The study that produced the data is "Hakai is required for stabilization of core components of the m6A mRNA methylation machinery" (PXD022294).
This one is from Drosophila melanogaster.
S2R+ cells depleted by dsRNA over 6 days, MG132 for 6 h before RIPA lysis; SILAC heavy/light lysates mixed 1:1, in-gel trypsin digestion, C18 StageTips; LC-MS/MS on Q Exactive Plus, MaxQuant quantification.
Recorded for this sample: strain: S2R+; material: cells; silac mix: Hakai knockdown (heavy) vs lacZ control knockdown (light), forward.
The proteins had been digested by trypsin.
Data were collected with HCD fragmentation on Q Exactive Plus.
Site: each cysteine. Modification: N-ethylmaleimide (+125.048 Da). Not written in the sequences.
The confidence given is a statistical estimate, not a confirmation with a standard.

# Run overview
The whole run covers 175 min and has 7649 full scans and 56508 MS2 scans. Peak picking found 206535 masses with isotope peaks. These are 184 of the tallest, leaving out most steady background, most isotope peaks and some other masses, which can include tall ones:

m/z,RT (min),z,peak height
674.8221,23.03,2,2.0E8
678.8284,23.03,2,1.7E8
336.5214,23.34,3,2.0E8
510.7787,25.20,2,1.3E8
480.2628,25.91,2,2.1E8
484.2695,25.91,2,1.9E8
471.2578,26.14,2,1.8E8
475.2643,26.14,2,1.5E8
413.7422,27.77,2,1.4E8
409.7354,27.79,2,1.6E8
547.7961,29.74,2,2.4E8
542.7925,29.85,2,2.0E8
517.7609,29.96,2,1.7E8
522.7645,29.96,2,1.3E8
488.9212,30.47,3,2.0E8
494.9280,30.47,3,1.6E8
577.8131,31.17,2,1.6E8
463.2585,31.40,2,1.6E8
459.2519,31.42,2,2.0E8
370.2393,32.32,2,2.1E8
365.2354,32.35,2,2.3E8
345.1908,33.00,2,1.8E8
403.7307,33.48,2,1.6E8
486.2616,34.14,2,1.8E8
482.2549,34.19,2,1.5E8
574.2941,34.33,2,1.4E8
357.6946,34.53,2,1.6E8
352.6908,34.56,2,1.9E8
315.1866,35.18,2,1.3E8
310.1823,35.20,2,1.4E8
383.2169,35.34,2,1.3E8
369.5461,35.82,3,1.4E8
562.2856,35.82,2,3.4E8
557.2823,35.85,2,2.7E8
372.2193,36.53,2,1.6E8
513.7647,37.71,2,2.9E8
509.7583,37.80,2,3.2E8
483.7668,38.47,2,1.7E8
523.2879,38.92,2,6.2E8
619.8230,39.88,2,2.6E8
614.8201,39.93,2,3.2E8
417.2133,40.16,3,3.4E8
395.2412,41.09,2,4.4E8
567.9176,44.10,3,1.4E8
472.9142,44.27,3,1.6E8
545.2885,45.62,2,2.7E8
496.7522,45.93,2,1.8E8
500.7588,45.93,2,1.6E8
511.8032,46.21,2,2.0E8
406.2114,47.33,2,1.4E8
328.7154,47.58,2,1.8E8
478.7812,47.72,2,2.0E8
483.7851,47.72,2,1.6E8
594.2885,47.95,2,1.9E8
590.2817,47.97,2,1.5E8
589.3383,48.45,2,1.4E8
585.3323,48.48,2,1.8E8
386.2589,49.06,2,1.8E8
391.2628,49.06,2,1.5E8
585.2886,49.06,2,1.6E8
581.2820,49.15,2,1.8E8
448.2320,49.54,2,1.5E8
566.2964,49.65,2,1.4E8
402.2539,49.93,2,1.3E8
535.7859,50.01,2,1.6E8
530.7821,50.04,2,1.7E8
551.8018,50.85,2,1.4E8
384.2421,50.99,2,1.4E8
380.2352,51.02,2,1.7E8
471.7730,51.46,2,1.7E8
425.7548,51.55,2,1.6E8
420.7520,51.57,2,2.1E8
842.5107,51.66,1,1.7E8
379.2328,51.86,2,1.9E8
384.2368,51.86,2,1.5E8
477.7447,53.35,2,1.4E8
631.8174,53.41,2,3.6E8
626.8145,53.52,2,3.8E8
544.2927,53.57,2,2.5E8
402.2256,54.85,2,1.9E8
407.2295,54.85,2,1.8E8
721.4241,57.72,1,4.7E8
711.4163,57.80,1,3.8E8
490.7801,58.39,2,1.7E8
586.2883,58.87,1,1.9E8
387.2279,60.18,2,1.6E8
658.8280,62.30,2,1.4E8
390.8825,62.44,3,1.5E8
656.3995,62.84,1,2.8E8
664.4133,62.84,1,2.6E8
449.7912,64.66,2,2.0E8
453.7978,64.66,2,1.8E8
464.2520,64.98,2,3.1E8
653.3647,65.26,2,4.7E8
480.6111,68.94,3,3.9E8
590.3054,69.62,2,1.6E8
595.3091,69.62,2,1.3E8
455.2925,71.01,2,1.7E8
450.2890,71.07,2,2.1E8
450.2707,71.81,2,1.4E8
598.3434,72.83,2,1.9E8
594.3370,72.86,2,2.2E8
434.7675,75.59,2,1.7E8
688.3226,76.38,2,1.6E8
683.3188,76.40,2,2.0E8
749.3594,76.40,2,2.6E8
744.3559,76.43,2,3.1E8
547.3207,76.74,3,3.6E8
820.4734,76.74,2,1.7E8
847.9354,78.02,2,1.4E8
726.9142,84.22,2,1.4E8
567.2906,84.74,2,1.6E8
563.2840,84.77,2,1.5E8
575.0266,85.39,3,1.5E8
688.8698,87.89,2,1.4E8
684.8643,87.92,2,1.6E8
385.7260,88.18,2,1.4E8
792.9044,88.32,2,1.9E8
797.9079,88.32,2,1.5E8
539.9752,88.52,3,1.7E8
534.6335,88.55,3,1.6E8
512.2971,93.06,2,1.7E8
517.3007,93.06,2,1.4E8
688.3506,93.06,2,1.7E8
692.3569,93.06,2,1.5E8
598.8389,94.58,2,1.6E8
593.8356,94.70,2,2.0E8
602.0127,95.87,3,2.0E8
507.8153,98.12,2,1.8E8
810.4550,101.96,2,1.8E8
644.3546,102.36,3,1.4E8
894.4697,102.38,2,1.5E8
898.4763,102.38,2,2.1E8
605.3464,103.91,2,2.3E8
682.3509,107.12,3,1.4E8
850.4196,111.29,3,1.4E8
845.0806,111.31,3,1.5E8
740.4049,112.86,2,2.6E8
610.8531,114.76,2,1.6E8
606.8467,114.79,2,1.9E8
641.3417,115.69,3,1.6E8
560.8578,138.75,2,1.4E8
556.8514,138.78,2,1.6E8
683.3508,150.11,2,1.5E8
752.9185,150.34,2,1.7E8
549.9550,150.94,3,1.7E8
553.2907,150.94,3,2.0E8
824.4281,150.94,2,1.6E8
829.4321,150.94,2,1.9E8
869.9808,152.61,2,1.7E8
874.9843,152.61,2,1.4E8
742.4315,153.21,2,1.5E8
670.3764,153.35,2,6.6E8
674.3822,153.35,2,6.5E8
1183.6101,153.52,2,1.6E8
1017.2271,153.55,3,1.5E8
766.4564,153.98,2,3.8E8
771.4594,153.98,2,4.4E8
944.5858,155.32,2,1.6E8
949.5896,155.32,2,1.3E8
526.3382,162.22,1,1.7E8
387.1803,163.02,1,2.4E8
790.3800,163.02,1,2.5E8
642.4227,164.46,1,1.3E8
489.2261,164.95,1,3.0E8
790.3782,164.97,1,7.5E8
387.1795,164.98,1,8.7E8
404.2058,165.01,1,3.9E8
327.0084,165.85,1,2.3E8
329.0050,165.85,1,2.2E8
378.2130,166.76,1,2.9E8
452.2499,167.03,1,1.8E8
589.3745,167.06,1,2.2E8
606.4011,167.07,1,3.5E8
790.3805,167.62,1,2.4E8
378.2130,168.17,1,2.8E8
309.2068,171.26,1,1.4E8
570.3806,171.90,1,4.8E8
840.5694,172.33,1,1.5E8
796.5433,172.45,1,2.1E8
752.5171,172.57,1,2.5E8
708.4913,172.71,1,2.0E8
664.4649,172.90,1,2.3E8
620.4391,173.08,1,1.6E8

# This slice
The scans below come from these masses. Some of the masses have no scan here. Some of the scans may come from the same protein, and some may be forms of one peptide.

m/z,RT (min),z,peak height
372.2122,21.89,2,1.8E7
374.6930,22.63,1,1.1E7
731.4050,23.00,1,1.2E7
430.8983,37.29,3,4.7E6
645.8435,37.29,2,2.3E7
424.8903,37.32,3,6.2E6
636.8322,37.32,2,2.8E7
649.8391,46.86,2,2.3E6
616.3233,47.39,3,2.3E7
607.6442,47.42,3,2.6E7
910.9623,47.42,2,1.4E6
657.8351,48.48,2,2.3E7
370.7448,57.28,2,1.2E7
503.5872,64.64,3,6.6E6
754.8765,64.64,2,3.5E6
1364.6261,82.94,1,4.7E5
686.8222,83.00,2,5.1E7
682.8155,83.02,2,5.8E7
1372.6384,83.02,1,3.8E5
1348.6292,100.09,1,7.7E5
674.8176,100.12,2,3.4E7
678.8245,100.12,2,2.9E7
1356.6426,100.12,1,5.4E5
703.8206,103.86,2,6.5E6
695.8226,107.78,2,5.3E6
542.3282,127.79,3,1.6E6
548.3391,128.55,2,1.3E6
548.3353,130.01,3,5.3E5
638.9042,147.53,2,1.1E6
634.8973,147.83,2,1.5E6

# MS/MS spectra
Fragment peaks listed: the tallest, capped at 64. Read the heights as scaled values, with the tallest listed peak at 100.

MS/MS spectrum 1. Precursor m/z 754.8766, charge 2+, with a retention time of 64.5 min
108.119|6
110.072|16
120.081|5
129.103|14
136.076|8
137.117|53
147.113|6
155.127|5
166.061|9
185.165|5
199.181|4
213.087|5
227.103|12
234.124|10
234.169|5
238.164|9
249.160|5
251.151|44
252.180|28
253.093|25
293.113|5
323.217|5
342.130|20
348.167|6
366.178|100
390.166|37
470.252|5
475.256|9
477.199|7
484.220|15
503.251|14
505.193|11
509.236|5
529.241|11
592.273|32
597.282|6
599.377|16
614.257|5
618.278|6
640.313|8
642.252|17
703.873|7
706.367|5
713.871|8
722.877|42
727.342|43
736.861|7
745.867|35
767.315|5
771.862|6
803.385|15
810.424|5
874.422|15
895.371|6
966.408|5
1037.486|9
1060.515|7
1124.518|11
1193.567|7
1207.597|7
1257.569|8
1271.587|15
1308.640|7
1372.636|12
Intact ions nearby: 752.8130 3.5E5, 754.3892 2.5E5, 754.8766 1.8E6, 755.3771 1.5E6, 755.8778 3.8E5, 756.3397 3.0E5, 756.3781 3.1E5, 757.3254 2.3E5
Plausible peptides:
- K[Label:13C(6)15N(2)]TFSYAGFEM[Oxidation]APK[Label:13C(6)15N(2)] | 99%
Protein: T-complex protein 1 subunit eta (CCT7, Q9VHL2)
Peak labels: y1 (155.13) | y2 (252.18) | y3 (323.22) | y4 (470.25) | y7 (803.39) | y8 (874.42) | y9 (1037.49) | y10 (1124.52) | y11 (1271.59) | y12 (1372.64) | b2 (238.16) | b6 (706.37) | b11 (1257.57) | y1-H2O (137.12) | y2-H2O (234.17) | y8-CH4SO (810.42) | y10-CH4SO (1060.52) | y12-CH4SO (1308.64) | b11-CH4SO (1193.57) | precursor-CH4SO++ (722.88) | precursor-H2O++ (745.87) | imm. F (120.08) | imm. Y (136.08)

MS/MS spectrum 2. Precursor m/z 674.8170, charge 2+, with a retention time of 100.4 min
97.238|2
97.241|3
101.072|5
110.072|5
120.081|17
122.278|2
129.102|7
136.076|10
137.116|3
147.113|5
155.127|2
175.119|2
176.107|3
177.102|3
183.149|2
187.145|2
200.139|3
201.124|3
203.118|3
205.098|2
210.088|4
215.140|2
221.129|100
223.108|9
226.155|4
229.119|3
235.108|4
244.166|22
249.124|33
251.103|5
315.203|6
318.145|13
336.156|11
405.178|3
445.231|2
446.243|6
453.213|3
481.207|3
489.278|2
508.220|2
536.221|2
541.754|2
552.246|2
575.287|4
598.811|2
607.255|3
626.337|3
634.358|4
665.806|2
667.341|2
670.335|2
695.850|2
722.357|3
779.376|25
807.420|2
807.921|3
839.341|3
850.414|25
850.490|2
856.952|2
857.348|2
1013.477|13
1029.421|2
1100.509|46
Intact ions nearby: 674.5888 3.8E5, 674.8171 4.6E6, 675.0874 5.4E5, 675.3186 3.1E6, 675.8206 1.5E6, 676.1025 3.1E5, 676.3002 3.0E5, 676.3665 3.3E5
Plausible peptides:
- TFSYAGFEMAPK | 99%
Protein: T-complex protein 1 subunit eta (CCT7, Q9VHL2)
Peak labels: y1 (147.11) | y2 (244.17) | y3 (315.20) | y4 (446.24) | y5 (575.29) | y6 (722.36) | y7 (779.38) | y8 (850.41) | y9 (1013.48) | y10 (1100.51) | b2 (249.12) | b3 (336.16) | y1-H2O (129.10) | y2-H2O (226.16) | y10-H2O++ (541.75) | b3-H2O (318.15) | b4-H2O (481.21) | b5-H2O (552.25) | a2 (221.13) | precursor-H2O++ (665.81) | int. GF-CO (177.10) | int. GF (205.10) | int. SY-CO (223.11) | int. FS (235.11) | int. SY (251.10) | int. AGFE (405.18) | imm. F (120.08) | imm. Y (136.08)

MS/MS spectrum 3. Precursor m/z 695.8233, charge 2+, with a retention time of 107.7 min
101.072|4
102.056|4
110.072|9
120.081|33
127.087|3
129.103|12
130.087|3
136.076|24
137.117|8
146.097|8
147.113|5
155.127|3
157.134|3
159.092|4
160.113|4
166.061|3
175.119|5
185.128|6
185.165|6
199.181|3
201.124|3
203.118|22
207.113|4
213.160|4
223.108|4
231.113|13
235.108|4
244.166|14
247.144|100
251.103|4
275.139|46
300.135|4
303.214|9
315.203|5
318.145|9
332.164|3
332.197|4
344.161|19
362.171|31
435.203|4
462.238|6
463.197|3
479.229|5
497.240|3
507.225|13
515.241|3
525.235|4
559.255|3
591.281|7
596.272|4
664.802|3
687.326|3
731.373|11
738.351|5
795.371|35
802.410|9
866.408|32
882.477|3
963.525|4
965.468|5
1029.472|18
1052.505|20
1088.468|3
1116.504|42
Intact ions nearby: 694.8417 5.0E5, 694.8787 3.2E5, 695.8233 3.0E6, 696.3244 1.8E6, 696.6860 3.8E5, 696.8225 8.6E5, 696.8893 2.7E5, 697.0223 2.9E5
Relative to scan 2, this peptide measures about 42.01 Da heavier. The peaks in common include that scan's y1, y2 and y3.
Plausible peptides:
- [Delta:H(2)C(2)]-TFSYAGFEM[Oxidation]APK | 70%
Protein: T-complex protein 1 subunit eta (CCT7, Q9VHL2), if the peptide is right
Peak labels: y1 (147.11) | y2 (244.17) | y3 (315.20) | y4 (462.24) | y5 (591.28) | y6 (738.35) | y7 (795.37) | y8 (866.41) | y9 (1029.47) | y9++ (515.24) | y10 (1116.50) | b2 (275.14) | b3 (362.17) | b4 (525.24) | b5 (596.27) | y1-H2O (129.10) | y1-NH3 (130.09) | y7-CH4SO (731.37) | y8-CH4SO (802.41) | y9-CH4SO (965.47) | y10-CH4SO (1052.51) | b3-H2O (344.16) | b4-H2O (507.23) | a2 (247.14) | a4 (497.24) | int. FS-CO (207.11) | int. SY-CO (223.11) | int. FS (235.11) | int. SY (251.10) | imm. E (102.06) | imm. F (120.08) | imm. Y (136.08)

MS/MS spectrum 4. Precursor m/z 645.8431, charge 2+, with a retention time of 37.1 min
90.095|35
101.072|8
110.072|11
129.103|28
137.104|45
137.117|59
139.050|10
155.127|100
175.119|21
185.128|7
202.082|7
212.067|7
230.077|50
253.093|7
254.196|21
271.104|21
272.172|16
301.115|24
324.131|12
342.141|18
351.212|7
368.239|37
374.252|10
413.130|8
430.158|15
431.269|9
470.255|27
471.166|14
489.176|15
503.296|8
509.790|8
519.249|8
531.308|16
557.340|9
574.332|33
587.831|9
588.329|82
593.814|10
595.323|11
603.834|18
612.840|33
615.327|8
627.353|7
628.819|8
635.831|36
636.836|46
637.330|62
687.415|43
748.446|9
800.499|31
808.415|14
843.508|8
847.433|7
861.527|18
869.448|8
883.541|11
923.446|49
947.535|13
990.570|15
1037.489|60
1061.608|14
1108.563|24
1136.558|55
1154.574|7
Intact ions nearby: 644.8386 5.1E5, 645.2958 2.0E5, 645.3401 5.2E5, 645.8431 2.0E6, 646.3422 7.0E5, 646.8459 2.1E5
Plausible peptides:
- DNAEIR[Label:13C(6)15N(4)]VDNVK[Label:13C(6)15N(2)] | 99%
Protein: T-complex protein 1 subunit eta (CCT7, Q9VHL2)
Peak labels: y1 (155.13) | y2 (254.20) | y3 (368.24) | y6 (748.45) | y7 (861.53) | y7++ (431.27) | y8 (990.57) | y9 (1061.61) | y9++ (531.31) | y10++ (588.33) | b2 (230.08) | b3 (301.12) | b4 (430.16) | b7 (808.42) | b8 (923.45) | b9 (1037.49) | b9++ (519.25) | b10 (1136.56) | y1-H2O (137.12) | y3-NH3 (351.21) | b2-H2O (212.07) | b4-NH3 (413.13) | a2 (202.08) | a10 (1108.56) | precursor-H2O++ (636.84) | precursor-NH3++ (637.33)

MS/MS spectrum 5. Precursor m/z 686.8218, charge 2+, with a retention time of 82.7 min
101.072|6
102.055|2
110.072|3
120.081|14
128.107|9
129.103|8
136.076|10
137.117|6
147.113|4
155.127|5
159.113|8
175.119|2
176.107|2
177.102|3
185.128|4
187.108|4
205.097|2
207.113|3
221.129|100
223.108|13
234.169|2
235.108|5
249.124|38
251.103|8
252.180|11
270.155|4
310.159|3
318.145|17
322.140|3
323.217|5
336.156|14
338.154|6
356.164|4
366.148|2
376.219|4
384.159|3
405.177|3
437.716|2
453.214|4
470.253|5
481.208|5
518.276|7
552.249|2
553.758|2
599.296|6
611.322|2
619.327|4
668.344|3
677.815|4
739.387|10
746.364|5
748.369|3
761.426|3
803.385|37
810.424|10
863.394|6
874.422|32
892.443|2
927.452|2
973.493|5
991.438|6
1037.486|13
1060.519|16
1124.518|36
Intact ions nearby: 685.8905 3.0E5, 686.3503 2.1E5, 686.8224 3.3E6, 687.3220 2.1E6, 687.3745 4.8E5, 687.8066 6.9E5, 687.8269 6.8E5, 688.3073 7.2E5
Relative to scan 1, this peptide measures about 136.11 Da lighter. Recurring here: scan 1's y1, y2, y3, y4, y7, y8, y9 and y10.
Plausible peptides:
- TFSYAGFEM[Oxidation]APK[Label:13C(6)15N(2)] | 99%
Protein: T-complex protein 1 subunit eta (CCT7, Q9VHL2)
Peak labels: y1 (155.13) | y2 (252.18) | y3 (323.22) | y4 (470.25) | y5 (599.30) | y6 (746.36) | y7 (803.39) | y8 (874.42) | y8++ (437.72) | y9 (1037.49) | y10 (1124.52) | b2 (249.12) | b3 (336.16) | y1-H2O (137.12) | y2-H2O (234.17) | y7-CH4SO (739.39) | y8-CH4SO (810.42) | y9-CH4SO (973.49) | y10-CH4SO (1060.52) | y10-H2O++ (553.76) | b3-H2O (318.15) | b4-H2O (481.21) | b5-H2O (552.25) | a2 (221.13) | precursor-H2O++ (677.82) | int. GF-CO (177.10) | int. GF (205.10) | int. FS-CO (207.11) | int. SY-CO (223.11) | int. FS (235.11) | int. SY (251.10) | int. SYA (322.14) | int. AGFE (405.18) | imm. E (102.06) | imm. F (120.08) | imm. Y (136.08)

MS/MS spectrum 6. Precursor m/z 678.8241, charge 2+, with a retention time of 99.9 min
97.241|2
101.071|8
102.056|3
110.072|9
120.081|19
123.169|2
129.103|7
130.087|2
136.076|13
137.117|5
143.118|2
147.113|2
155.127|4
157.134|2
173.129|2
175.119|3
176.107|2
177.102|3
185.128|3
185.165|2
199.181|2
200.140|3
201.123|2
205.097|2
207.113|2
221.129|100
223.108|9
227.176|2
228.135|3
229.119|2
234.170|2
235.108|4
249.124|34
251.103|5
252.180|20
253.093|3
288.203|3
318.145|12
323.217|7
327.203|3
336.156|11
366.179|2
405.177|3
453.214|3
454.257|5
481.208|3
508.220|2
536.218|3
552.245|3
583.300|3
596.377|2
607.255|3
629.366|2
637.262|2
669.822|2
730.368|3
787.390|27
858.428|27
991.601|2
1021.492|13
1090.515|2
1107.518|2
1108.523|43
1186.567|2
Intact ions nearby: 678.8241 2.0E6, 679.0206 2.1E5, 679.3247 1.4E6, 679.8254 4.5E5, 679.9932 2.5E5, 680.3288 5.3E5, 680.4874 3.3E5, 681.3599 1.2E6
Compared with scan 2, this peptide measures about 8.01 Da heavier. Recurring here: scan 2's b2 and b3. Moved by the same mass: scan 2's y1 to 155.13, y2 to 252.18, y3 to 323.22, y4 to 454.26, y5 to 583.30.
Plausible peptides:
- TFSYAGFEMAPK[Label:13C(6)15N(2)] | 99%
Protein: T-complex protein 1 subunit eta (CCT7, Q9VHL2)
Peak labels: y1 (155.13) | y2 (252.18) | y3 (323.22) | y4 (454.26) | y5 (583.30) | y6 (730.37) | y7 (787.39) | y8 (858.43) | y9 (1021.49) | y10 (1108.52) | b2 (249.12) | b3 (336.16) | y1-H2O (137.12) | y2-H2O (234.17) | y10-H2O (1090.52) | b3-H2O (318.15) | b4-H2O (481.21) | b5-H2O (552.25) | a2 (221.13) | precursor-H2O++ (669.82) | int. GF-CO (177.10) | int. GF (205.10) | int. FS-CO (207.11) | int. SY-CO (223.11) | int. FS (235.11) | int. SY (251.10) | int. AGFE (405.18) | imm. E (102.06) | imm. F (120.08) | imm. Y (136.08)

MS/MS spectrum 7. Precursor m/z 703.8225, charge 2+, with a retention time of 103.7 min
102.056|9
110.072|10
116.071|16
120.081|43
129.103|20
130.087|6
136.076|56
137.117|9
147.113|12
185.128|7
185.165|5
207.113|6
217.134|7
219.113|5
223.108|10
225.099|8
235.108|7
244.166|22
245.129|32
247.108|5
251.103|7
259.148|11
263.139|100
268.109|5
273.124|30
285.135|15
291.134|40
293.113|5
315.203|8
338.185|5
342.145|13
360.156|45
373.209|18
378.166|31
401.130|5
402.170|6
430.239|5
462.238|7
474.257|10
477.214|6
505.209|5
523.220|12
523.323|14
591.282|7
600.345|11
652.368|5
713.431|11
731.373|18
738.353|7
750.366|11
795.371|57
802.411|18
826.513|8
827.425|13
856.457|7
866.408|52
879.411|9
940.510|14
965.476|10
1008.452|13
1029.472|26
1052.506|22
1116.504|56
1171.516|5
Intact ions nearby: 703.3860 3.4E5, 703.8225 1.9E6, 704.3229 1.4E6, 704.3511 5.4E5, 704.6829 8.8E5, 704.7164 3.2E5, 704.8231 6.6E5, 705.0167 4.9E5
Against scan 2, this peptide measures about 58.01 Da heavier. Shared peaks include scan 2's y1, y2 and y3.
Plausible peptides:
- [Acetyl]-TFSYAGFEM[Oxidation]APK | 70%
Protein: T-complex protein 1 subunit eta (CCT7, Q9VHL2), if the peptide is right
Peak labels: y1 (147.11) | y2 (244.17) | y3 (315.20) | y4 (462.24) | y5 (591.28) | y6 (738.35) | y7 (795.37) | y8 (866.41) | y9 (1029.47) | y10 (1116.50) | b2 (291.13) | b3 (378.17) | y1-H2O (129.10) | y1-NH3 (130.09) | y7-CH4SO (731.37) | y8-CH4SO (802.41) | y9-CH4SO (965.48) | y10-CH4SO (1052.51) | b2-H2O (273.12) | b3-H2O (360.16) | b4-H2O (523.22) | a1 (116.07) | a2 (263.14) | int. FS-CO (207.11) | int. SY-CO (223.11) | int. FS (235.11) | int. SY (251.10) | imm. E (102.06) | imm. F (120.08) | imm. Y (136.08)

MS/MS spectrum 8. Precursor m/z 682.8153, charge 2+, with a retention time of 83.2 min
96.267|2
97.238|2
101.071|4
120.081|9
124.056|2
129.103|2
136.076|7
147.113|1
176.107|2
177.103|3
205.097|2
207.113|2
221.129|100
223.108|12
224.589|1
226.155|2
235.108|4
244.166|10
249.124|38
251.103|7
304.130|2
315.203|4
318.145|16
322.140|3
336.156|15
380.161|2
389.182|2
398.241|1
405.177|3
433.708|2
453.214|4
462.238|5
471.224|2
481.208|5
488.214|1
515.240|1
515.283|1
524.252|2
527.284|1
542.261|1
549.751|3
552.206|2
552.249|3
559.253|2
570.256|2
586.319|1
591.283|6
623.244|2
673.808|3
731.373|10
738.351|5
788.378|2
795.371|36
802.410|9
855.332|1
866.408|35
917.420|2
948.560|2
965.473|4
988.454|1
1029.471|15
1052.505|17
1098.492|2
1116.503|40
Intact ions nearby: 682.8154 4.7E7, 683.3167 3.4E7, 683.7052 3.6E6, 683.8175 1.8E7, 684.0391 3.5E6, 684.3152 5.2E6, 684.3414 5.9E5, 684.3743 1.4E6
Against scan 5, the neutral mass is about 8.01 Da lighter. Recurring here: scan 5's b2 and b3. Moved by the same mass: that scan's y1 to 147.11, y2 to 244.17, y3 to 315.20, y4 to 462.24, y5 to 591.28.
Plausible peptides:
- TFSYAGFEM[Oxidation]APK | 99%
Protein: T-complex protein 1 subunit eta (CCT7, Q9VHL2)
Peak labels: y1 (147.11) | y2 (244.17) | y3 (315.20) | y4 (462.24) | y5 (591.28) | y6 (738.35) | y7 (795.37) | y8 (866.41) | y8++ (433.71) | y9 (1029.47) | y9++ (515.24) | y10 (1116.50) | b2 (249.12) | b3 (336.16) | b5 (570.26) | y1-H2O (129.10) | y2-H2O (226.16) | y4-CH4SO (398.24) | y5-CH4SO (527.28) | y7-CH4SO (731.37) | y7-H2O++ (389.18) | y8-CH4SO (802.41) | y9-CH4SO (965.47) | y10-CH4SO (1052.51) | y10-H2O (1098.49) | y10-H2O++ (549.75) | b3-H2O (318.15) | b4-H2O (481.21) | b5-H2O (552.25) | a2 (221.13) | a5 (542.26) | precursor-H2O++ (673.81) | int. GF-CO (177.10) | int. GF (205.10) | int. FS-CO (207.11) | int. SY-CO (223.11) | int. FS (235.11) | int. SY (251.10) | int. SYA-H2O (304.13) | int. SYA (322.14) | int. AGFE (405.18) | imm. F (120.08) | imm. Y (136.08)

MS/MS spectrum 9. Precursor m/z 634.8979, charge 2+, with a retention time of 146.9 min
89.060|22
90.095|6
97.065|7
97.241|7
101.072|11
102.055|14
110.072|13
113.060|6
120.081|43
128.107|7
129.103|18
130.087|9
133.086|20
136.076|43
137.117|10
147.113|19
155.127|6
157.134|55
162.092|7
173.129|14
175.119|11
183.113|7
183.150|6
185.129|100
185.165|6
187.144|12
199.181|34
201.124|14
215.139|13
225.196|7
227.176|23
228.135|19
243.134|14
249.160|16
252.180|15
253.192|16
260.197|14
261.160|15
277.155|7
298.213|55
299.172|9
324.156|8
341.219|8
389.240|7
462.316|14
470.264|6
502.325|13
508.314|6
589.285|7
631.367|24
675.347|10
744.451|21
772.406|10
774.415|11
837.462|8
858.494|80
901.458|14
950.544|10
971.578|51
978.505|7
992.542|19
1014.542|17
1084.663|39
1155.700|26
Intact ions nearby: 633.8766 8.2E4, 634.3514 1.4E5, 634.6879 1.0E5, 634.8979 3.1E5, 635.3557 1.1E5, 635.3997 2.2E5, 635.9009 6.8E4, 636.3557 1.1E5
Plausible peptides:
- IALLNIELELK | 99%
Protein: T-complex protein 1 subunit eta (CCT7, Q9VHL2)
Peak labels: y1 (147.11) | y2 (260.20) | y3 (389.24) | y4 (502.33) | y5 (631.37) | y6 (744.45) | y7 (858.49) | y8 (971.58) | y9 (1084.66) | y10 (1155.70) | b2 (185.13) | b3 (298.21) | y1-H2O (129.10) | y1-NH3 (130.09) | b5-NH3 (508.31) | a2 (157.13) | int. LL-CO (199.18) | int. IE-CO (215.14) | int. LL (227.18) | int. LN (228.14) | int. IE (243.13) | int. LLN (341.22) | int. LNIE (470.26) | imm. E (102.06)

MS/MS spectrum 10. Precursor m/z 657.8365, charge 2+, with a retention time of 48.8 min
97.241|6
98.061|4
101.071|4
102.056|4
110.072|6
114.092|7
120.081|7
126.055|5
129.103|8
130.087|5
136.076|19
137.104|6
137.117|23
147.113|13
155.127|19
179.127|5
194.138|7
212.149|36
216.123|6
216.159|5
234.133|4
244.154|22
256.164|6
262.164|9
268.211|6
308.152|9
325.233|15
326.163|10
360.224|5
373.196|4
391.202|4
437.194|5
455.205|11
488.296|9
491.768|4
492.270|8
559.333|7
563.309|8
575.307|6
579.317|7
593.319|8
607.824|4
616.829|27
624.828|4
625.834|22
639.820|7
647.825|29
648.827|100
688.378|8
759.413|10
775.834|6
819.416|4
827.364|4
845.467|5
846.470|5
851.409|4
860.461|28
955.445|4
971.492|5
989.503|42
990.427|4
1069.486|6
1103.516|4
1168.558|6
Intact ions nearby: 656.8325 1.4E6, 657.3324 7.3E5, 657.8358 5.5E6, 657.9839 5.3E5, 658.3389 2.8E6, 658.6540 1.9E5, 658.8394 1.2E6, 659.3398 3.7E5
Plausible peptides: unassigned

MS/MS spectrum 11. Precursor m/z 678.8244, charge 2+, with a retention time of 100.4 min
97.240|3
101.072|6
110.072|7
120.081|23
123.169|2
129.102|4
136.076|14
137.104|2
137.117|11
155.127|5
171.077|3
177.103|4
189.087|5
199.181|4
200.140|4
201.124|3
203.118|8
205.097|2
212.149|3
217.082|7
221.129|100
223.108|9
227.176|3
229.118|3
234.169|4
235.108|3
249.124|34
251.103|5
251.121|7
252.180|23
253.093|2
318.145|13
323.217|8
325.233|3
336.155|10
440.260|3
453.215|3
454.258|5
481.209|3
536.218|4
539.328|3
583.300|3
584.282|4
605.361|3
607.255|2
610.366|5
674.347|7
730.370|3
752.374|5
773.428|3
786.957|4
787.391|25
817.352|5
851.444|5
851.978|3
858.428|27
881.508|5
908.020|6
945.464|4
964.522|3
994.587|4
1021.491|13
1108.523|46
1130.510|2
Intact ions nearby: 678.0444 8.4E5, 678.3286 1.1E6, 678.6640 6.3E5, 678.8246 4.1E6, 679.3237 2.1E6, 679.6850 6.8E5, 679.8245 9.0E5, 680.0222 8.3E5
The same precursor as scan 6 and at about the same time. Shared peaks include that scan's y3, y4, y5, y6, y7, y8, y9 and y10.
Plausible peptides:
- TFSYAGFEMAPK[Label:13C(6)15N(2)] | 99%
Protein: T-complex protein 1 subunit eta (CCT7, Q9VHL2)
Peak labels: y1 (155.13) | y2 (252.18) | y3 (323.22) | y4 (454.26) | y5 (583.30) | y6 (730.37) | y7 (787.39) | y8 (858.43) | y9 (1021.49) | y10 (1108.52) | b2 (249.12) | b3 (336.16) | y1-H2O (137.12) | y2-H2O (234.17) | b3-H2O (318.15) | b4-H2O (481.21) | a2 (221.13) | int. GF-CO (177.10) | int. GF (205.10) | int. SY-CO (223.11) | int. FS (235.11) | int. SY (251.10) | imm. F (120.08) | imm. Y (136.08)

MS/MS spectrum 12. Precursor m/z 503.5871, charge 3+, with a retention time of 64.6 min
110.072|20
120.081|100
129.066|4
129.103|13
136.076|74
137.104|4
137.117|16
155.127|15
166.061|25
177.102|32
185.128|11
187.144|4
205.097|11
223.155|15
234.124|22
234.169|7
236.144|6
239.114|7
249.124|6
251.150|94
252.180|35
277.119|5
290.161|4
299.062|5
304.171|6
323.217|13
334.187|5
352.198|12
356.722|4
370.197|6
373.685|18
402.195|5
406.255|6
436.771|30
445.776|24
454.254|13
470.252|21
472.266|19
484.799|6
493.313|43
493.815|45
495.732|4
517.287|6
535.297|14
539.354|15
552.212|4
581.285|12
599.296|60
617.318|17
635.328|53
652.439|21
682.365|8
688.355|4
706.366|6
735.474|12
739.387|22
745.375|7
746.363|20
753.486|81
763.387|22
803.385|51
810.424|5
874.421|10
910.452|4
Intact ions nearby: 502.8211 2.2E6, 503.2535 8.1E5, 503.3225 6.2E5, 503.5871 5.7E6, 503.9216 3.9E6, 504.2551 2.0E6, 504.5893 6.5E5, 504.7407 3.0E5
Same neutral mass as scan 1, at another charge and at about the same time. The peaks in common include that scan's b6, y1, y2, y3, y4, y7 and y8.
Plausible peptides:
- K[Label:13C(6)15N(2)]TFSYAGFEM[Oxidation]APK[Label:13C(6)15N(2)] | 99%
Protein: T-complex protein 1 subunit eta (CCT7, Q9VHL2)
Peak labels: y1 (155.13) | y2 (252.18) | y3 (323.22) | y4 (470.25) | y5 (599.30) | y6 (746.36) | y6++ (373.69) | y7 (803.39) | y7++ (402.20) | y8 (874.42) | b4 (472.27) | b5 (635.33) | b6 (706.37) | b7 (763.39) | b8 (910.45) | y1-H2O (137.12) | y2-H2O (234.17) | y4-CH4SO (406.26) | y5-CH4SO (535.30) | y5-H2O (581.29) | y6-CH4SO (682.37) | y7-CH4SO (739.39) | y7-CH4SO++ (370.20) | y8-CH4SO (810.42) | b4-H2O (454.25) | b5-H2O (617.32) | b6-H2O (688.36) | b7-H2O (745.38) | int. AG (129.07) | int. GF-CO (177.10) | int. GF (205.10) | int. TF (249.12) | int. FE (277.12) | imm. F (120.08) | imm. Y (136.08)

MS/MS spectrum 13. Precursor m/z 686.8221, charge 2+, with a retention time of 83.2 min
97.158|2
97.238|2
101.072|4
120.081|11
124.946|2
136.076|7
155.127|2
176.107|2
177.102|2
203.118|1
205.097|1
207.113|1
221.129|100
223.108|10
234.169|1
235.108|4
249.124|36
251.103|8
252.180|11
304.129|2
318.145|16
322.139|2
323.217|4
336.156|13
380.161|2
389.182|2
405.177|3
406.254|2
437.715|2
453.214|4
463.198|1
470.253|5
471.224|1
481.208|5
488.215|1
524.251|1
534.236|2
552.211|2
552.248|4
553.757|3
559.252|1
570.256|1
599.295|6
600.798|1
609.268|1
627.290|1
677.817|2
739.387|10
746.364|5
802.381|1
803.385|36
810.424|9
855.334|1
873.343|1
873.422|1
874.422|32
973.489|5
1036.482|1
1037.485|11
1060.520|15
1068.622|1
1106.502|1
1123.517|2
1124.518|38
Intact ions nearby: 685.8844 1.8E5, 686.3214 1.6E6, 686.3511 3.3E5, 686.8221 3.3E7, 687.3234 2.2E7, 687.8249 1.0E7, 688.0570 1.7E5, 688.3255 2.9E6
Same precursor as scan 5 and at about the same time. Shared peaks include scan 5's y4, y5, y6, y7, y8, y8++, y9 and y10.
Plausible peptides:
- TFSYAGFEM[Oxidation]APK[Label:13C(6)15N(2)] | 99%
Protein: T-complex protein 1 subunit eta (CCT7, Q9VHL2)
Peak labels: y1 (155.13) | y2 (252.18) | y3 (323.22) | y4 (470.25) | y5 (599.30) | y6 (746.36) | y7 (803.39) | y8 (874.42) | y8++ (437.72) | y9 (1037.49) | y10 (1124.52) | b2 (249.12) | b3 (336.16) | b5 (570.26) | y2-H2O (234.17) | y4-CH4SO (406.25) | y7-CH4SO (739.39) | y8-CH4SO (810.42) | y9-CH4SO (973.49) | y10-CH4SO (1060.52) | y10-H2O (1106.50) | y10-H2O++ (553.76) | y11-H2O++ (627.29) | b3-H2O (318.15) | b4-H2O (481.21) | b5-H2O (552.25) | b6-H2O (609.27) | a2 (221.13) | precursor-H2O++ (677.82) | int. GF-CO (177.10) | int. GF (205.10) | int. FS-CO (207.11) | int. SY-CO (223.11) | int. FS (235.11) | int. SY (251.10) | int. SYA-H2O (304.13) | int. SYA (322.14) | int. AGFE (405.18) | imm. F (120.08) | imm. Y (136.08)

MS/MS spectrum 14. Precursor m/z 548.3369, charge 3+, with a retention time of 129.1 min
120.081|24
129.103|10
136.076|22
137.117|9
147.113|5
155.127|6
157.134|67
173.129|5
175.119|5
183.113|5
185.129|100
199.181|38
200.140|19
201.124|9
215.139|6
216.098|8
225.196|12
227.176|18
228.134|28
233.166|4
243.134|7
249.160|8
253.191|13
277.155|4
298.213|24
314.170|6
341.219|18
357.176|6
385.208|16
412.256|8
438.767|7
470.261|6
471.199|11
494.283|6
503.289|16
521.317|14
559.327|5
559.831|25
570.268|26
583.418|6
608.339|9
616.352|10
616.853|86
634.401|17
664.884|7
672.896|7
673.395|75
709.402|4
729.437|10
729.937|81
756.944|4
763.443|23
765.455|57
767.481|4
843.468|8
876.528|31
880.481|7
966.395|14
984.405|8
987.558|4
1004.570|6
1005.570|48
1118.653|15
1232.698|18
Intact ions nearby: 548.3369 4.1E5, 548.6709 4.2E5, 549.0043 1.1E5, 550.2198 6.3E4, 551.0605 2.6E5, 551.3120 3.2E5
Against scan 9, this peptide measures about 374.21 Da heavier. Recurring here: scan 9's b2 and b3. Moved by the same mass: that scan's y1 to 521.32 (y4 here), y2 to 634.40 (y5 here), y3 to 763.44 (y6 here), y4 to 876.53 (y7 here), y5 to 1005.57 (y8 here).
Plausible peptides:
- IALLNIELELK[Label:13C(6)15N(2)]AER[Label:13C(6)15N(4)] | 99%
Protein: T-complex protein 1 subunit eta (CCT7, Q9VHL2)
Peak labels: y2 (314.17) | y3 (385.21) | y4 (521.32) | y5 (634.40) | y6 (763.44) | y7 (876.53) | y7++ (438.77) | y8 (1005.57) | y8++ (503.29) | y9 (1118.65) | y9++ (559.83) | y10 (1232.70) | y10++ (616.85) | y11++ (673.40) | y13++ (765.46) | b2 (185.13) | b3 (298.21) | b13++ (729.94) | y8-H2O (987.56) | y8-H2O++ (494.28) | y10-NH3++ (608.34) | y11-NH3++ (664.88) | y13-NH3++ (756.94) | a2 (157.13) | int. LL-CO (199.18) | int. LN-CO (200.14) | int. IE-CO (215.14) | int. LL (227.18) | int. LN (228.13) | int. IE (243.13) | int. LLN (341.22) | int. NIE (357.18) | int. ALLN (412.26) | int. LNIE (470.26)

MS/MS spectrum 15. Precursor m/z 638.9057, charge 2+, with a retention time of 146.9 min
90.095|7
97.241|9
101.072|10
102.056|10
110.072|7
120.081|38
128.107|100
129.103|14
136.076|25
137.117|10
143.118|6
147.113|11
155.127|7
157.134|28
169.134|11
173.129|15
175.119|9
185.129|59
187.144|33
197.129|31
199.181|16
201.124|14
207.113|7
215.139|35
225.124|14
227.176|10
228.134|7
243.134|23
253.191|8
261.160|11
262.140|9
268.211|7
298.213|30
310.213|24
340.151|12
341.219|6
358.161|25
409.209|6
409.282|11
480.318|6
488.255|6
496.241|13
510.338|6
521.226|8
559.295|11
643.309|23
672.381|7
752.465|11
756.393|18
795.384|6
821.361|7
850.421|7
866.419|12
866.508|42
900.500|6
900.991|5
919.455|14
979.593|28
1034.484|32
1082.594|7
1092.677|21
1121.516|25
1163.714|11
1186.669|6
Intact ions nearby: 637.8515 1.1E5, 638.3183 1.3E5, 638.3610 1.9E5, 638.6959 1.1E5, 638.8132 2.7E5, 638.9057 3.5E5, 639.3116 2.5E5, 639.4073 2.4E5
Relative to scan 9, this peptide measures about 8.02 Da heavier. Shared peaks include scan 9's b2 and b3. Shifted by that mass: scan 9's y1 to 155.13, y2 to 268.21, y4 to 510.34, y6 to 752.47, y7 to 866.51.
Plausible peptides:
- IALLNIELELK[Label:13C(6)15N(2)] | 99%
Protein: T-complex protein 1 subunit eta (CCT7, Q9VHL2)
Peak labels: y1 (155.13) | y2 (268.21) | y4 (510.34) | y6 (752.47) | y7 (866.51) | y8 (979.59) | y9 (1092.68) | y10 (1163.71) | b2 (185.13) | b3 (298.21) | y1-H2O (137.12) | a2 (157.13) | int. LLN (341.22) | imm. E (102.06)

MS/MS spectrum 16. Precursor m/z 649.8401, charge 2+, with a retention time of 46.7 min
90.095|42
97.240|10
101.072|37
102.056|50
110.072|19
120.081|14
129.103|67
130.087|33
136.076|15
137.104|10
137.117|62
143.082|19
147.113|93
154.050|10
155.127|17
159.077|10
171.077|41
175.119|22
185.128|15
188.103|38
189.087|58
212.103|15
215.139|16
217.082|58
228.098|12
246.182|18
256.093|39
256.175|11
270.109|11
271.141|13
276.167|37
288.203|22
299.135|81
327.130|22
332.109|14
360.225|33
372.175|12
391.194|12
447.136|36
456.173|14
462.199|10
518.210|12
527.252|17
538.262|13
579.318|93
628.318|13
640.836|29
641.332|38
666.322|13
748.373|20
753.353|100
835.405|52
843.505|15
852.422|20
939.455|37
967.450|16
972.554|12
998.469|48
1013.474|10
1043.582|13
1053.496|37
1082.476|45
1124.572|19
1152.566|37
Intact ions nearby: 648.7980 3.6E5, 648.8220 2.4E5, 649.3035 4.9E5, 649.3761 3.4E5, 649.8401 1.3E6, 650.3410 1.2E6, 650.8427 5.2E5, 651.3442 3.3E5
Plausible peptides:
- [Delta:H(2)C(2)]-DNAEIRVDNVK | 85%
Protein: T-complex protein 1 subunit eta (CCT7, Q9VHL2)
Peak labels: y1 (147.11) | y2 (246.18) | y3 (360.23) | y7 (843.51) | y8 (972.55) | y9 (1043.58) | y10++ (579.32) | b2 (256.09) | b3 (327.13) | b4 (456.17) | b8 (939.46) | b9 (1053.50) | b9++ (527.25) | b10 (1152.57) | y1-H2O (129.10) | y1-NH3 (130.09) | a2 (228.10) | a3 (299.14) | a10 (1124.57) | precursor-H2O++ (640.84) | precursor-NH3++ (641.33) | imm. E (102.06)

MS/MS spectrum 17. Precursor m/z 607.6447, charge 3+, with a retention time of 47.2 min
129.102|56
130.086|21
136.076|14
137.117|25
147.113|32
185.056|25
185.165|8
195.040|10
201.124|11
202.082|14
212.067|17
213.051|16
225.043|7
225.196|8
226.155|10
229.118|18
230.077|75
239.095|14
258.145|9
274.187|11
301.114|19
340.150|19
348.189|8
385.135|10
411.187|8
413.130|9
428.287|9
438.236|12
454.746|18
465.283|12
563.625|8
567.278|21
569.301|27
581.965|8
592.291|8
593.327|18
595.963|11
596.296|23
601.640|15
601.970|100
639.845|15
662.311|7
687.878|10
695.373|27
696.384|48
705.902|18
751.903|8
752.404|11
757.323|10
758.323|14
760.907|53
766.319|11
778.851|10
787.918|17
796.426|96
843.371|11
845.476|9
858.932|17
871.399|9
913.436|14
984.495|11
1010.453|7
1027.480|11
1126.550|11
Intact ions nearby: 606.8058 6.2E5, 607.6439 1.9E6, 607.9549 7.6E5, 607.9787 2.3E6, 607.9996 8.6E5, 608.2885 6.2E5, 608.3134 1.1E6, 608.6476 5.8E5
Relative to scan 4, this peptide measures about 530.24 Da heavier. Shared peaks include that scan's b2 and b3. Shifted by that mass, divided by the ion's charge: that scan's y7++ to 696.38 (y11++ here), y9++ to 796.43 (y13++ here).
Plausible peptides:
- DNAEIRVDNVKEYQK | 99%
Protein: T-complex protein 1 subunit eta (CCT7, Q9VHL2)
Peak labels: y1 (147.11) | y3 (438.24) | y4 (567.28) | y5 (695.37) | y5++ (348.19) | y7++ (454.75) | y10++ (639.85) | y11++ (696.38) | y12++ (760.91) | y13++ (796.43) | y14+++ (569.30) | b2 (230.08) | b3 (301.11) | b8 (913.44) | b9 (1027.48) | b10 (1126.55) | y1-H2O (129.10) | y1-NH3 (130.09) | y2-NH3 (258.15) | y11-NH3++ (687.88) | y12-H2O++ (751.90) | y13-NH3++ (787.92) | b2-H2O (212.07) | b2-NH3 (213.05) | b4-NH3 (413.13) | b9-NH3 (1010.45) | a2 (202.08) | precursor-H2O+++ (601.64) | precursor-NH3+++ (601.97) | imm. Y (136.08) | y12-H2O++ isotope (752.40)

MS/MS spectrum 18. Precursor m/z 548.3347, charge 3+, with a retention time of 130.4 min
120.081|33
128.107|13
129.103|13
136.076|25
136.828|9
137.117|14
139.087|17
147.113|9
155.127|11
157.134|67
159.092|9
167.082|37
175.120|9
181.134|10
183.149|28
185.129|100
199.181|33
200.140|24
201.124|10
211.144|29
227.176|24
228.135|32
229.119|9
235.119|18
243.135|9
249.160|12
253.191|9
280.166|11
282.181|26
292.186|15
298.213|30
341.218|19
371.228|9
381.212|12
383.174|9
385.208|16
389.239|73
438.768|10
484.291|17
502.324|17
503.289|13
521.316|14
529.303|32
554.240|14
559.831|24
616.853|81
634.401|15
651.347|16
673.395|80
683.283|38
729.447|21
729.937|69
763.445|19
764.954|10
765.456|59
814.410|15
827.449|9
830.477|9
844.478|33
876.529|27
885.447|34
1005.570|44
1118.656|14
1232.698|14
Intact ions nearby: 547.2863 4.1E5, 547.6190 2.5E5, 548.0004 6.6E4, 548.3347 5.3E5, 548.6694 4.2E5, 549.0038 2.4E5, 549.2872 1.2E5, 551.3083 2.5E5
The same precursor as scan 14. Shared peaks include scan 14's y8, y8++, y9, y9++, y10, y10++, y11++ and y13++.
Plausible peptides:
- IALLNIELELK[Label:13C(6)15N(2)]AER[Label:13C(6)15N(4)] | 99%
Protein: T-complex protein 1 subunit eta (CCT7, Q9VHL2)
Peak labels: y3 (385.21) | y4 (521.32) | y5 (634.40) | y6 (763.45) | y7 (876.53) | y7++ (438.77) | y8 (1005.57) | y8++ (503.29) | y9 (1118.66) | y9++ (559.83) | y10 (1232.70) | y10++ (616.85) | y11++ (673.40) | y13++ (765.46) | b2 (185.13) | b3 (298.21) | b13++ (729.94) | a2 (157.13) | int. LL-CO (199.18) | int. LN-CO (200.14) | int. LL (227.18) | int. LN (228.14) | int. IE (243.14) | int. LLN (341.22)

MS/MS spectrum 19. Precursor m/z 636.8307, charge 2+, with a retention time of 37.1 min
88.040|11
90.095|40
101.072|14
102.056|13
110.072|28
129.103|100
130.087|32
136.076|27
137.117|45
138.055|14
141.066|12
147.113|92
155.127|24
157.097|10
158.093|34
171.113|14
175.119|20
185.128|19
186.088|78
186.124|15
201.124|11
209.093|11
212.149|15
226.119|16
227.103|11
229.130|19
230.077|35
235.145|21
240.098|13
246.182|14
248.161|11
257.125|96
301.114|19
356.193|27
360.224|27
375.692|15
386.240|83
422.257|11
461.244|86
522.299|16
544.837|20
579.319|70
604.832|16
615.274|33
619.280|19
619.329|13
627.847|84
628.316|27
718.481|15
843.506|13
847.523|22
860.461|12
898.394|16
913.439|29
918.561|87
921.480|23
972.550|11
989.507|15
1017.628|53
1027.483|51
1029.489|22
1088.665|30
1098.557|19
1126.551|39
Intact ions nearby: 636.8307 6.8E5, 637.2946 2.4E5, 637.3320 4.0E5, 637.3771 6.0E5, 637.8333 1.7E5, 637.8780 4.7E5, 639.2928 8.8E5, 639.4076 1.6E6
Relative to scan 16, this peptide measures about 26.02 Da lighter. Recurring here: that scan's y1, y2, y3, y7, y8 and y10++. Moved by the same mass: that scan's b2 to 230.08, b3 to 301.11, b8 to 913.44, b9 to 1027.48, b10 to 1126.55.
Plausible peptides:
- DNAEIRVDNVK | 99%
Protein: T-complex protein 1 subunit eta (CCT7, Q9VHL2)
Peak labels: y1 (147.11) | y2 (246.18) | y3 (360.22) | y7 (843.51) | y7++ (422.26) | y8 (972.55) | y9++ (522.30) | y10++ (579.32) | b2 (230.08) | b3 (301.11) | b8 (913.44) | b9 (1027.48) | b10 (1126.55) | y1-H2O (129.10) | y1-NH3 (130.09) | a1 (88.04) | a10 (1098.56) | precursor-NH3++ (628.32) | imm. E (102.06)

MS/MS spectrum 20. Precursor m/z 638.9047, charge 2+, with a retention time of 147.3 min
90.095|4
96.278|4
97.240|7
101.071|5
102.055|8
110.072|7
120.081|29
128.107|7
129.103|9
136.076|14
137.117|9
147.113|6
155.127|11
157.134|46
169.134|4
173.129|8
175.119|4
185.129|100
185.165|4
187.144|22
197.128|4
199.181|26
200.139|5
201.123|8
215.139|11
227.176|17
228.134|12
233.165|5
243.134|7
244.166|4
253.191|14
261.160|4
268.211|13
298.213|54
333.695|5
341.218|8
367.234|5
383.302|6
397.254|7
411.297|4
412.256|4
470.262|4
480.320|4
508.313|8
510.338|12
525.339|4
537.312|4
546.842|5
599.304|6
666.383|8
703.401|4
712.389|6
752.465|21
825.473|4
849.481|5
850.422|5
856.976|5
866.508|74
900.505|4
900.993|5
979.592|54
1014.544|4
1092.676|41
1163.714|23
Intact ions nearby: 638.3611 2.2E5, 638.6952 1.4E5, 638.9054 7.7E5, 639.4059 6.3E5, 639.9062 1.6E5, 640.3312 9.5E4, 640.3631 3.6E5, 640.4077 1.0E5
Same precursor as scan 15 and at about the same time. Shared peaks include that scan's y1, y2, y4, y6, y7, y8, y9 and y10.
Plausible peptides:
- IALLNIELELK[Label:13C(6)15N(2)] | 99%
Protein: T-complex protein 1 subunit eta (CCT7, Q9VHL2)
Peak labels: y1 (155.13) | y2 (268.21) | y3 (397.25) | y4 (510.34) | y6 (752.47) | y7 (866.51) | y8 (979.59) | y9 (1092.68) | y9++ (546.84) | y10 (1163.71) | b2 (185.13) | b3 (298.21) | b4 (411.30) | b5 (525.34) | y1-H2O (137.12) | y7-NH3 (849.48) | b5-NH3 (508.31) | a2 (157.13) | a4 (383.30) | int. LL-CO (199.18) | int. LN-CO (200.14) | int. IE-CO (215.14) | int. LL (227.18) | int. LN (228.13) | int. IE (243.13) | int. LLN (341.22) | int. ALLN (412.26) | int. LNIE (470.26) | imm. E (102.06)

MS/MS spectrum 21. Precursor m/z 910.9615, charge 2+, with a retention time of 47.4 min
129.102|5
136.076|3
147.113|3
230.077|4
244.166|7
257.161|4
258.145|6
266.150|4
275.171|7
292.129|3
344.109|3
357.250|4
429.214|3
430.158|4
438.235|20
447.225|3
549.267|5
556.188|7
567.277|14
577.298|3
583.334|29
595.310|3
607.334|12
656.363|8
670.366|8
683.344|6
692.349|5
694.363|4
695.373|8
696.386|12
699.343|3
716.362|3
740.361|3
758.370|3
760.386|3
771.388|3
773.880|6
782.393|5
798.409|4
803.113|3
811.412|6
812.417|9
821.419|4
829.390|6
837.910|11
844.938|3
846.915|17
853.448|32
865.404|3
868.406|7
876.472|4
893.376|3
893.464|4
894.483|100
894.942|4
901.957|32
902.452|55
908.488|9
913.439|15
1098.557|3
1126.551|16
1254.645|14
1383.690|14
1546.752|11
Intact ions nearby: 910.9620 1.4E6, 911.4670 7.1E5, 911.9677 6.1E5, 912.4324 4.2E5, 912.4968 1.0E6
The same neutral mass as scan 17, at another charge and at about the same time. The peaks in common include that scan's b2, b8, b10, y1, y3, y4, y5 and y11++.
Plausible peptides:
- DNAEIRVDNVKEYQK | 99%
Protein: T-complex protein 1 subunit eta (CCT7, Q9VHL2)
Peak labels: y1 (147.11) | y2 (275.17) | y3 (438.24) | y4 (567.28) | y5 (695.37) | y7 (908.49) | y11++ (696.39) | y14++ (853.45) | b2 (230.08) | b4 (430.16) | b6 (699.34) | b7 (798.41) | b8 (913.44) | b10 (1126.55) | b11 (1254.65) | b12 (1383.69) | b12++ (692.35) | b13 (1546.75) | b13++ (773.88) | b14++ (837.91) | y1-H2O (129.10) | y2-H2O (257.16) | y2-NH3 (258.15) | y4-H2O (549.27) | y14-NH3++ (844.94) | b12-H2O++ (683.34) | b14-NH3++ (829.39) | a10 (1098.56) | precursor-H2O++ (901.96) | precursor-NH3++ (902.45) | int. YQ (292.13) | imm. Y (136.08)

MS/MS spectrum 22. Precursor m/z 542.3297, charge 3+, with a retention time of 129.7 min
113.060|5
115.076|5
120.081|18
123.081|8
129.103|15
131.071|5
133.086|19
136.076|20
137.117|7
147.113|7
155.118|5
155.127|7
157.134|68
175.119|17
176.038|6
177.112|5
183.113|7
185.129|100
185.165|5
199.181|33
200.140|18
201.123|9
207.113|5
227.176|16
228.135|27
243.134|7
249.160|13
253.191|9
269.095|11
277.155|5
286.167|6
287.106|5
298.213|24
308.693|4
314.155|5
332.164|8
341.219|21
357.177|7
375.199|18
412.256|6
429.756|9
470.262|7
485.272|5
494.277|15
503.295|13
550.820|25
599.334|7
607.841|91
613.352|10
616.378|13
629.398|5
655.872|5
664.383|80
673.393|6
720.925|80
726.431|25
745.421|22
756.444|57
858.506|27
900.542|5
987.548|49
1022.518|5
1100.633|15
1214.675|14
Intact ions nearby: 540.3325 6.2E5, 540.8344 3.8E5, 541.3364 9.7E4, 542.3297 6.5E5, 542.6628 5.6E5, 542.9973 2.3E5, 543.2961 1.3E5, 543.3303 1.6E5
Relative to scan 9, this peptide measures about 356.19 Da heavier. Recurring here: scan 9's b2 and b3. Shifted by that mass: scan 9's y1 to 503.30 (y4 here), y2 to 616.38 (y5 here), y3 to 745.42 (y6 here), y4 to 858.51 (y7 here), y5 to 987.55 (y8 here).
Plausible peptides:
- IALLNIELELKAER | 99%
Protein: T-complex protein 1 subunit eta (CCT7, Q9VHL2)
Peak labels: y1 (175.12) | y3 (375.20) | y4 (503.30) | y5 (616.38) | y5++ (308.69) | y6 (745.42) | y7 (858.51) | y7++ (429.76) | y8 (987.55) | y8++ (494.28) | y9 (1100.63) | y9++ (550.82) | y10 (1214.68) | y10++ (607.84) | y11++ (664.38) | y12++ (720.93) | y13++ (756.44) | b2 (185.13) | b3 (298.21) | y8-H2O++ (485.27) | y10-NH3++ (599.33) | y11-NH3++ (655.87) | a2 (157.13) | int. LL-CO (199.18) | int. KA (200.14) | int. LL (227.18) | int. LN (228.14) | int. IE (243.13) | int. LLN (341.22) | int. NIE (357.18) | int. ALLN (412.26) | int. LNIE (470.26)

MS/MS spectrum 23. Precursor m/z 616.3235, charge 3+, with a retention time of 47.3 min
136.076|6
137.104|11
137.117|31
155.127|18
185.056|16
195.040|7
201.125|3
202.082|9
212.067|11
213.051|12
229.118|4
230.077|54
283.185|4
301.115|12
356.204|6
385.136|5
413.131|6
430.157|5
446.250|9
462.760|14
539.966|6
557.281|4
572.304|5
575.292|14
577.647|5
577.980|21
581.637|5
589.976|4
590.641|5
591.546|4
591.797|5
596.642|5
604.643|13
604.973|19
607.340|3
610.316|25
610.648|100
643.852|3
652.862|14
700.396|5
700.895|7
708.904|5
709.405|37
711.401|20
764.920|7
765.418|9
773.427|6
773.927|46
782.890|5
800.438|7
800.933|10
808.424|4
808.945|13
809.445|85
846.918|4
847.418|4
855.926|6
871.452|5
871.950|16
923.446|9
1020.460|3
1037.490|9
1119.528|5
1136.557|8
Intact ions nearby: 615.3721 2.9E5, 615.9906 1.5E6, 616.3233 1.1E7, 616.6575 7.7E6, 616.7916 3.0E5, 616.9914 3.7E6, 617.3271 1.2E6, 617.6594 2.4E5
Against scan 4, the neutral mass is about 556.28 Da heavier. Shared peaks include scan 4's b2, b3, b4, b7, b8, b9, b10 and y1. Shifted by that mass, divided by the ion's charge: that scan's y7++ to 709.41 (y11++ here), y9++ to 809.45 (y13++ here).
Plausible peptides:
- DNAEIR[Label:13C(6)15N(4)]VDNVK[Label:13C(6)15N(2)]EYQK[Label:13C(6)15N(2)] | 99%
Protein: T-complex protein 1 subunit eta (CCT7, Q9VHL2)
Peak labels: y1 (155.13) | y2 (283.19) | y3 (446.25) | y4 (575.29) | y5 (711.40) | y5++ (356.20) | y7++ (462.76) | y10++ (652.86) | y11++ (709.41) | y12++ (773.93) | y13++ (809.45) | y13+++ (539.97) | y14+++ (577.98) | b2 (230.08) | b3 (301.12) | b4 (430.16) | b7 (808.42) | b8 (923.45) | b9 (1037.49) | b10 (1136.56) | b13++ (782.89) | b14++ (846.92) | y1-H2O (137.12) | y4-H2O (557.28) | y10-H2O++ (643.85) | y11-H2O++ (700.40) | y11-NH3++ (700.90) | y12-H2O++ (764.92) | y12-NH3++ (765.42) | y13-H2O++ (800.44) | y13-NH3++ (800.93) | b2-H2O (212.07) | b2-NH3 (213.05) | b4-NH3 (413.13) | b9-NH3 (1020.46) | b10-NH3 (1119.53) | a2 (202.08) | precursor-H2O+++ (610.32) | precursor-NH3+++ (610.65) | imm. Y (136.08) | b14++ isotope (847.42)

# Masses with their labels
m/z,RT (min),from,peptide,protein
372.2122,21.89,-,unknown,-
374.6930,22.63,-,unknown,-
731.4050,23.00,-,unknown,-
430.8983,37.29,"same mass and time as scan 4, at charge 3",DNAEIR[Label:13C(6)15N(4)]VDNVK[Label:13C(6)15N(2)],CCT7
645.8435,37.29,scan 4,DNAEIR[Label:13C(6)15N(4)]VDNVK[Label:13C(6)15N(2)],CCT7
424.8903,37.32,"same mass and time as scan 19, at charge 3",DNAEIRVDNVK,CCT7
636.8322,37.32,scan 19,DNAEIRVDNVK,CCT7
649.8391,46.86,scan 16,[Delta:H(2)C(2)]-DNAEIRVDNVK,CCT7
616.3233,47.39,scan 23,DNAEIR[Label:13C(6)15N(4)]VDNVK[Label:13C(6)15N(2)]EYQK[Label:13C(6)15N(2)],CCT7
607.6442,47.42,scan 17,DNAEIRVDNVKEYQK,CCT7
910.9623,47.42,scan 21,DNAEIRVDNVKEYQK,CCT7
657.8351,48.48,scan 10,unknown,-
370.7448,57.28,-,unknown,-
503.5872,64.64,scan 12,K[Label:13C(6)15N(2)]TFSYAGFEM[Oxidation]APK[Label:13C(6)15N(2)],CCT7
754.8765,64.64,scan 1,K[Label:13C(6)15N(2)]TFSYAGFEM[Oxidation]APK[Label:13C(6)15N(2)],CCT7
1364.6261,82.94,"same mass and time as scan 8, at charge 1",TFSYAGFEM[Oxidation]APK,CCT7
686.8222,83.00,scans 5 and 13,TFSYAGFEM[Oxidation]APK[Label:13C(6)15N(2)],CCT7
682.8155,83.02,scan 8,TFSYAGFEM[Oxidation]APK,CCT7
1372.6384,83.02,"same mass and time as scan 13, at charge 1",TFSYAGFEM[Oxidation]APK[Label:13C(6)15N(2)],CCT7
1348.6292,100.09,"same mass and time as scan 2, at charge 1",TFSYAGFEMAPK,CCT7
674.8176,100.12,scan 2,TFSYAGFEMAPK,CCT7
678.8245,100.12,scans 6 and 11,TFSYAGFEMAPK[Label:13C(6)15N(2)],CCT7
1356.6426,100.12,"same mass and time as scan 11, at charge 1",TFSYAGFEMAPK[Label:13C(6)15N(2)],CCT7
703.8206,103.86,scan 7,[Acetyl]-TFSYAGFEM[Oxidation]APK (uncertain),"CCT7, if the peptide is right"
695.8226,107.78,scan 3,[Delta:H(2)C(2)]-TFSYAGFEM[Oxidation]APK (uncertain),"CCT7, if the peptide is right"
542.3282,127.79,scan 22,IALLNIELELKAER,CCT7
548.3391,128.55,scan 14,IALLNIELELK[Label:13C(6)15N(2)]AER[Label:13C(6)15N(4)],CCT7
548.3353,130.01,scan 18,IALLNIELELK[Label:13C(6)15N(2)]AER[Label:13C(6)15N(4)],CCT7
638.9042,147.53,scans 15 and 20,IALLNIELELK[Label:13C(6)15N(2)],CCT7
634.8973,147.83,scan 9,IALLNIELELK,CCT7

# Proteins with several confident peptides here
- Scans 1, 2, 4, 5, 6, 8, 9, 11, 12, 13, 14, 15, 16, 17, 18, 19, 20, 21, 22 and 23: 6 peptides of T-complex protein 1 subunit eta (CCT7, Q9VHL2). These scans cover residues 217-229 and 236-264 of its 544 residues. Scans 3 and 7 may belong here too.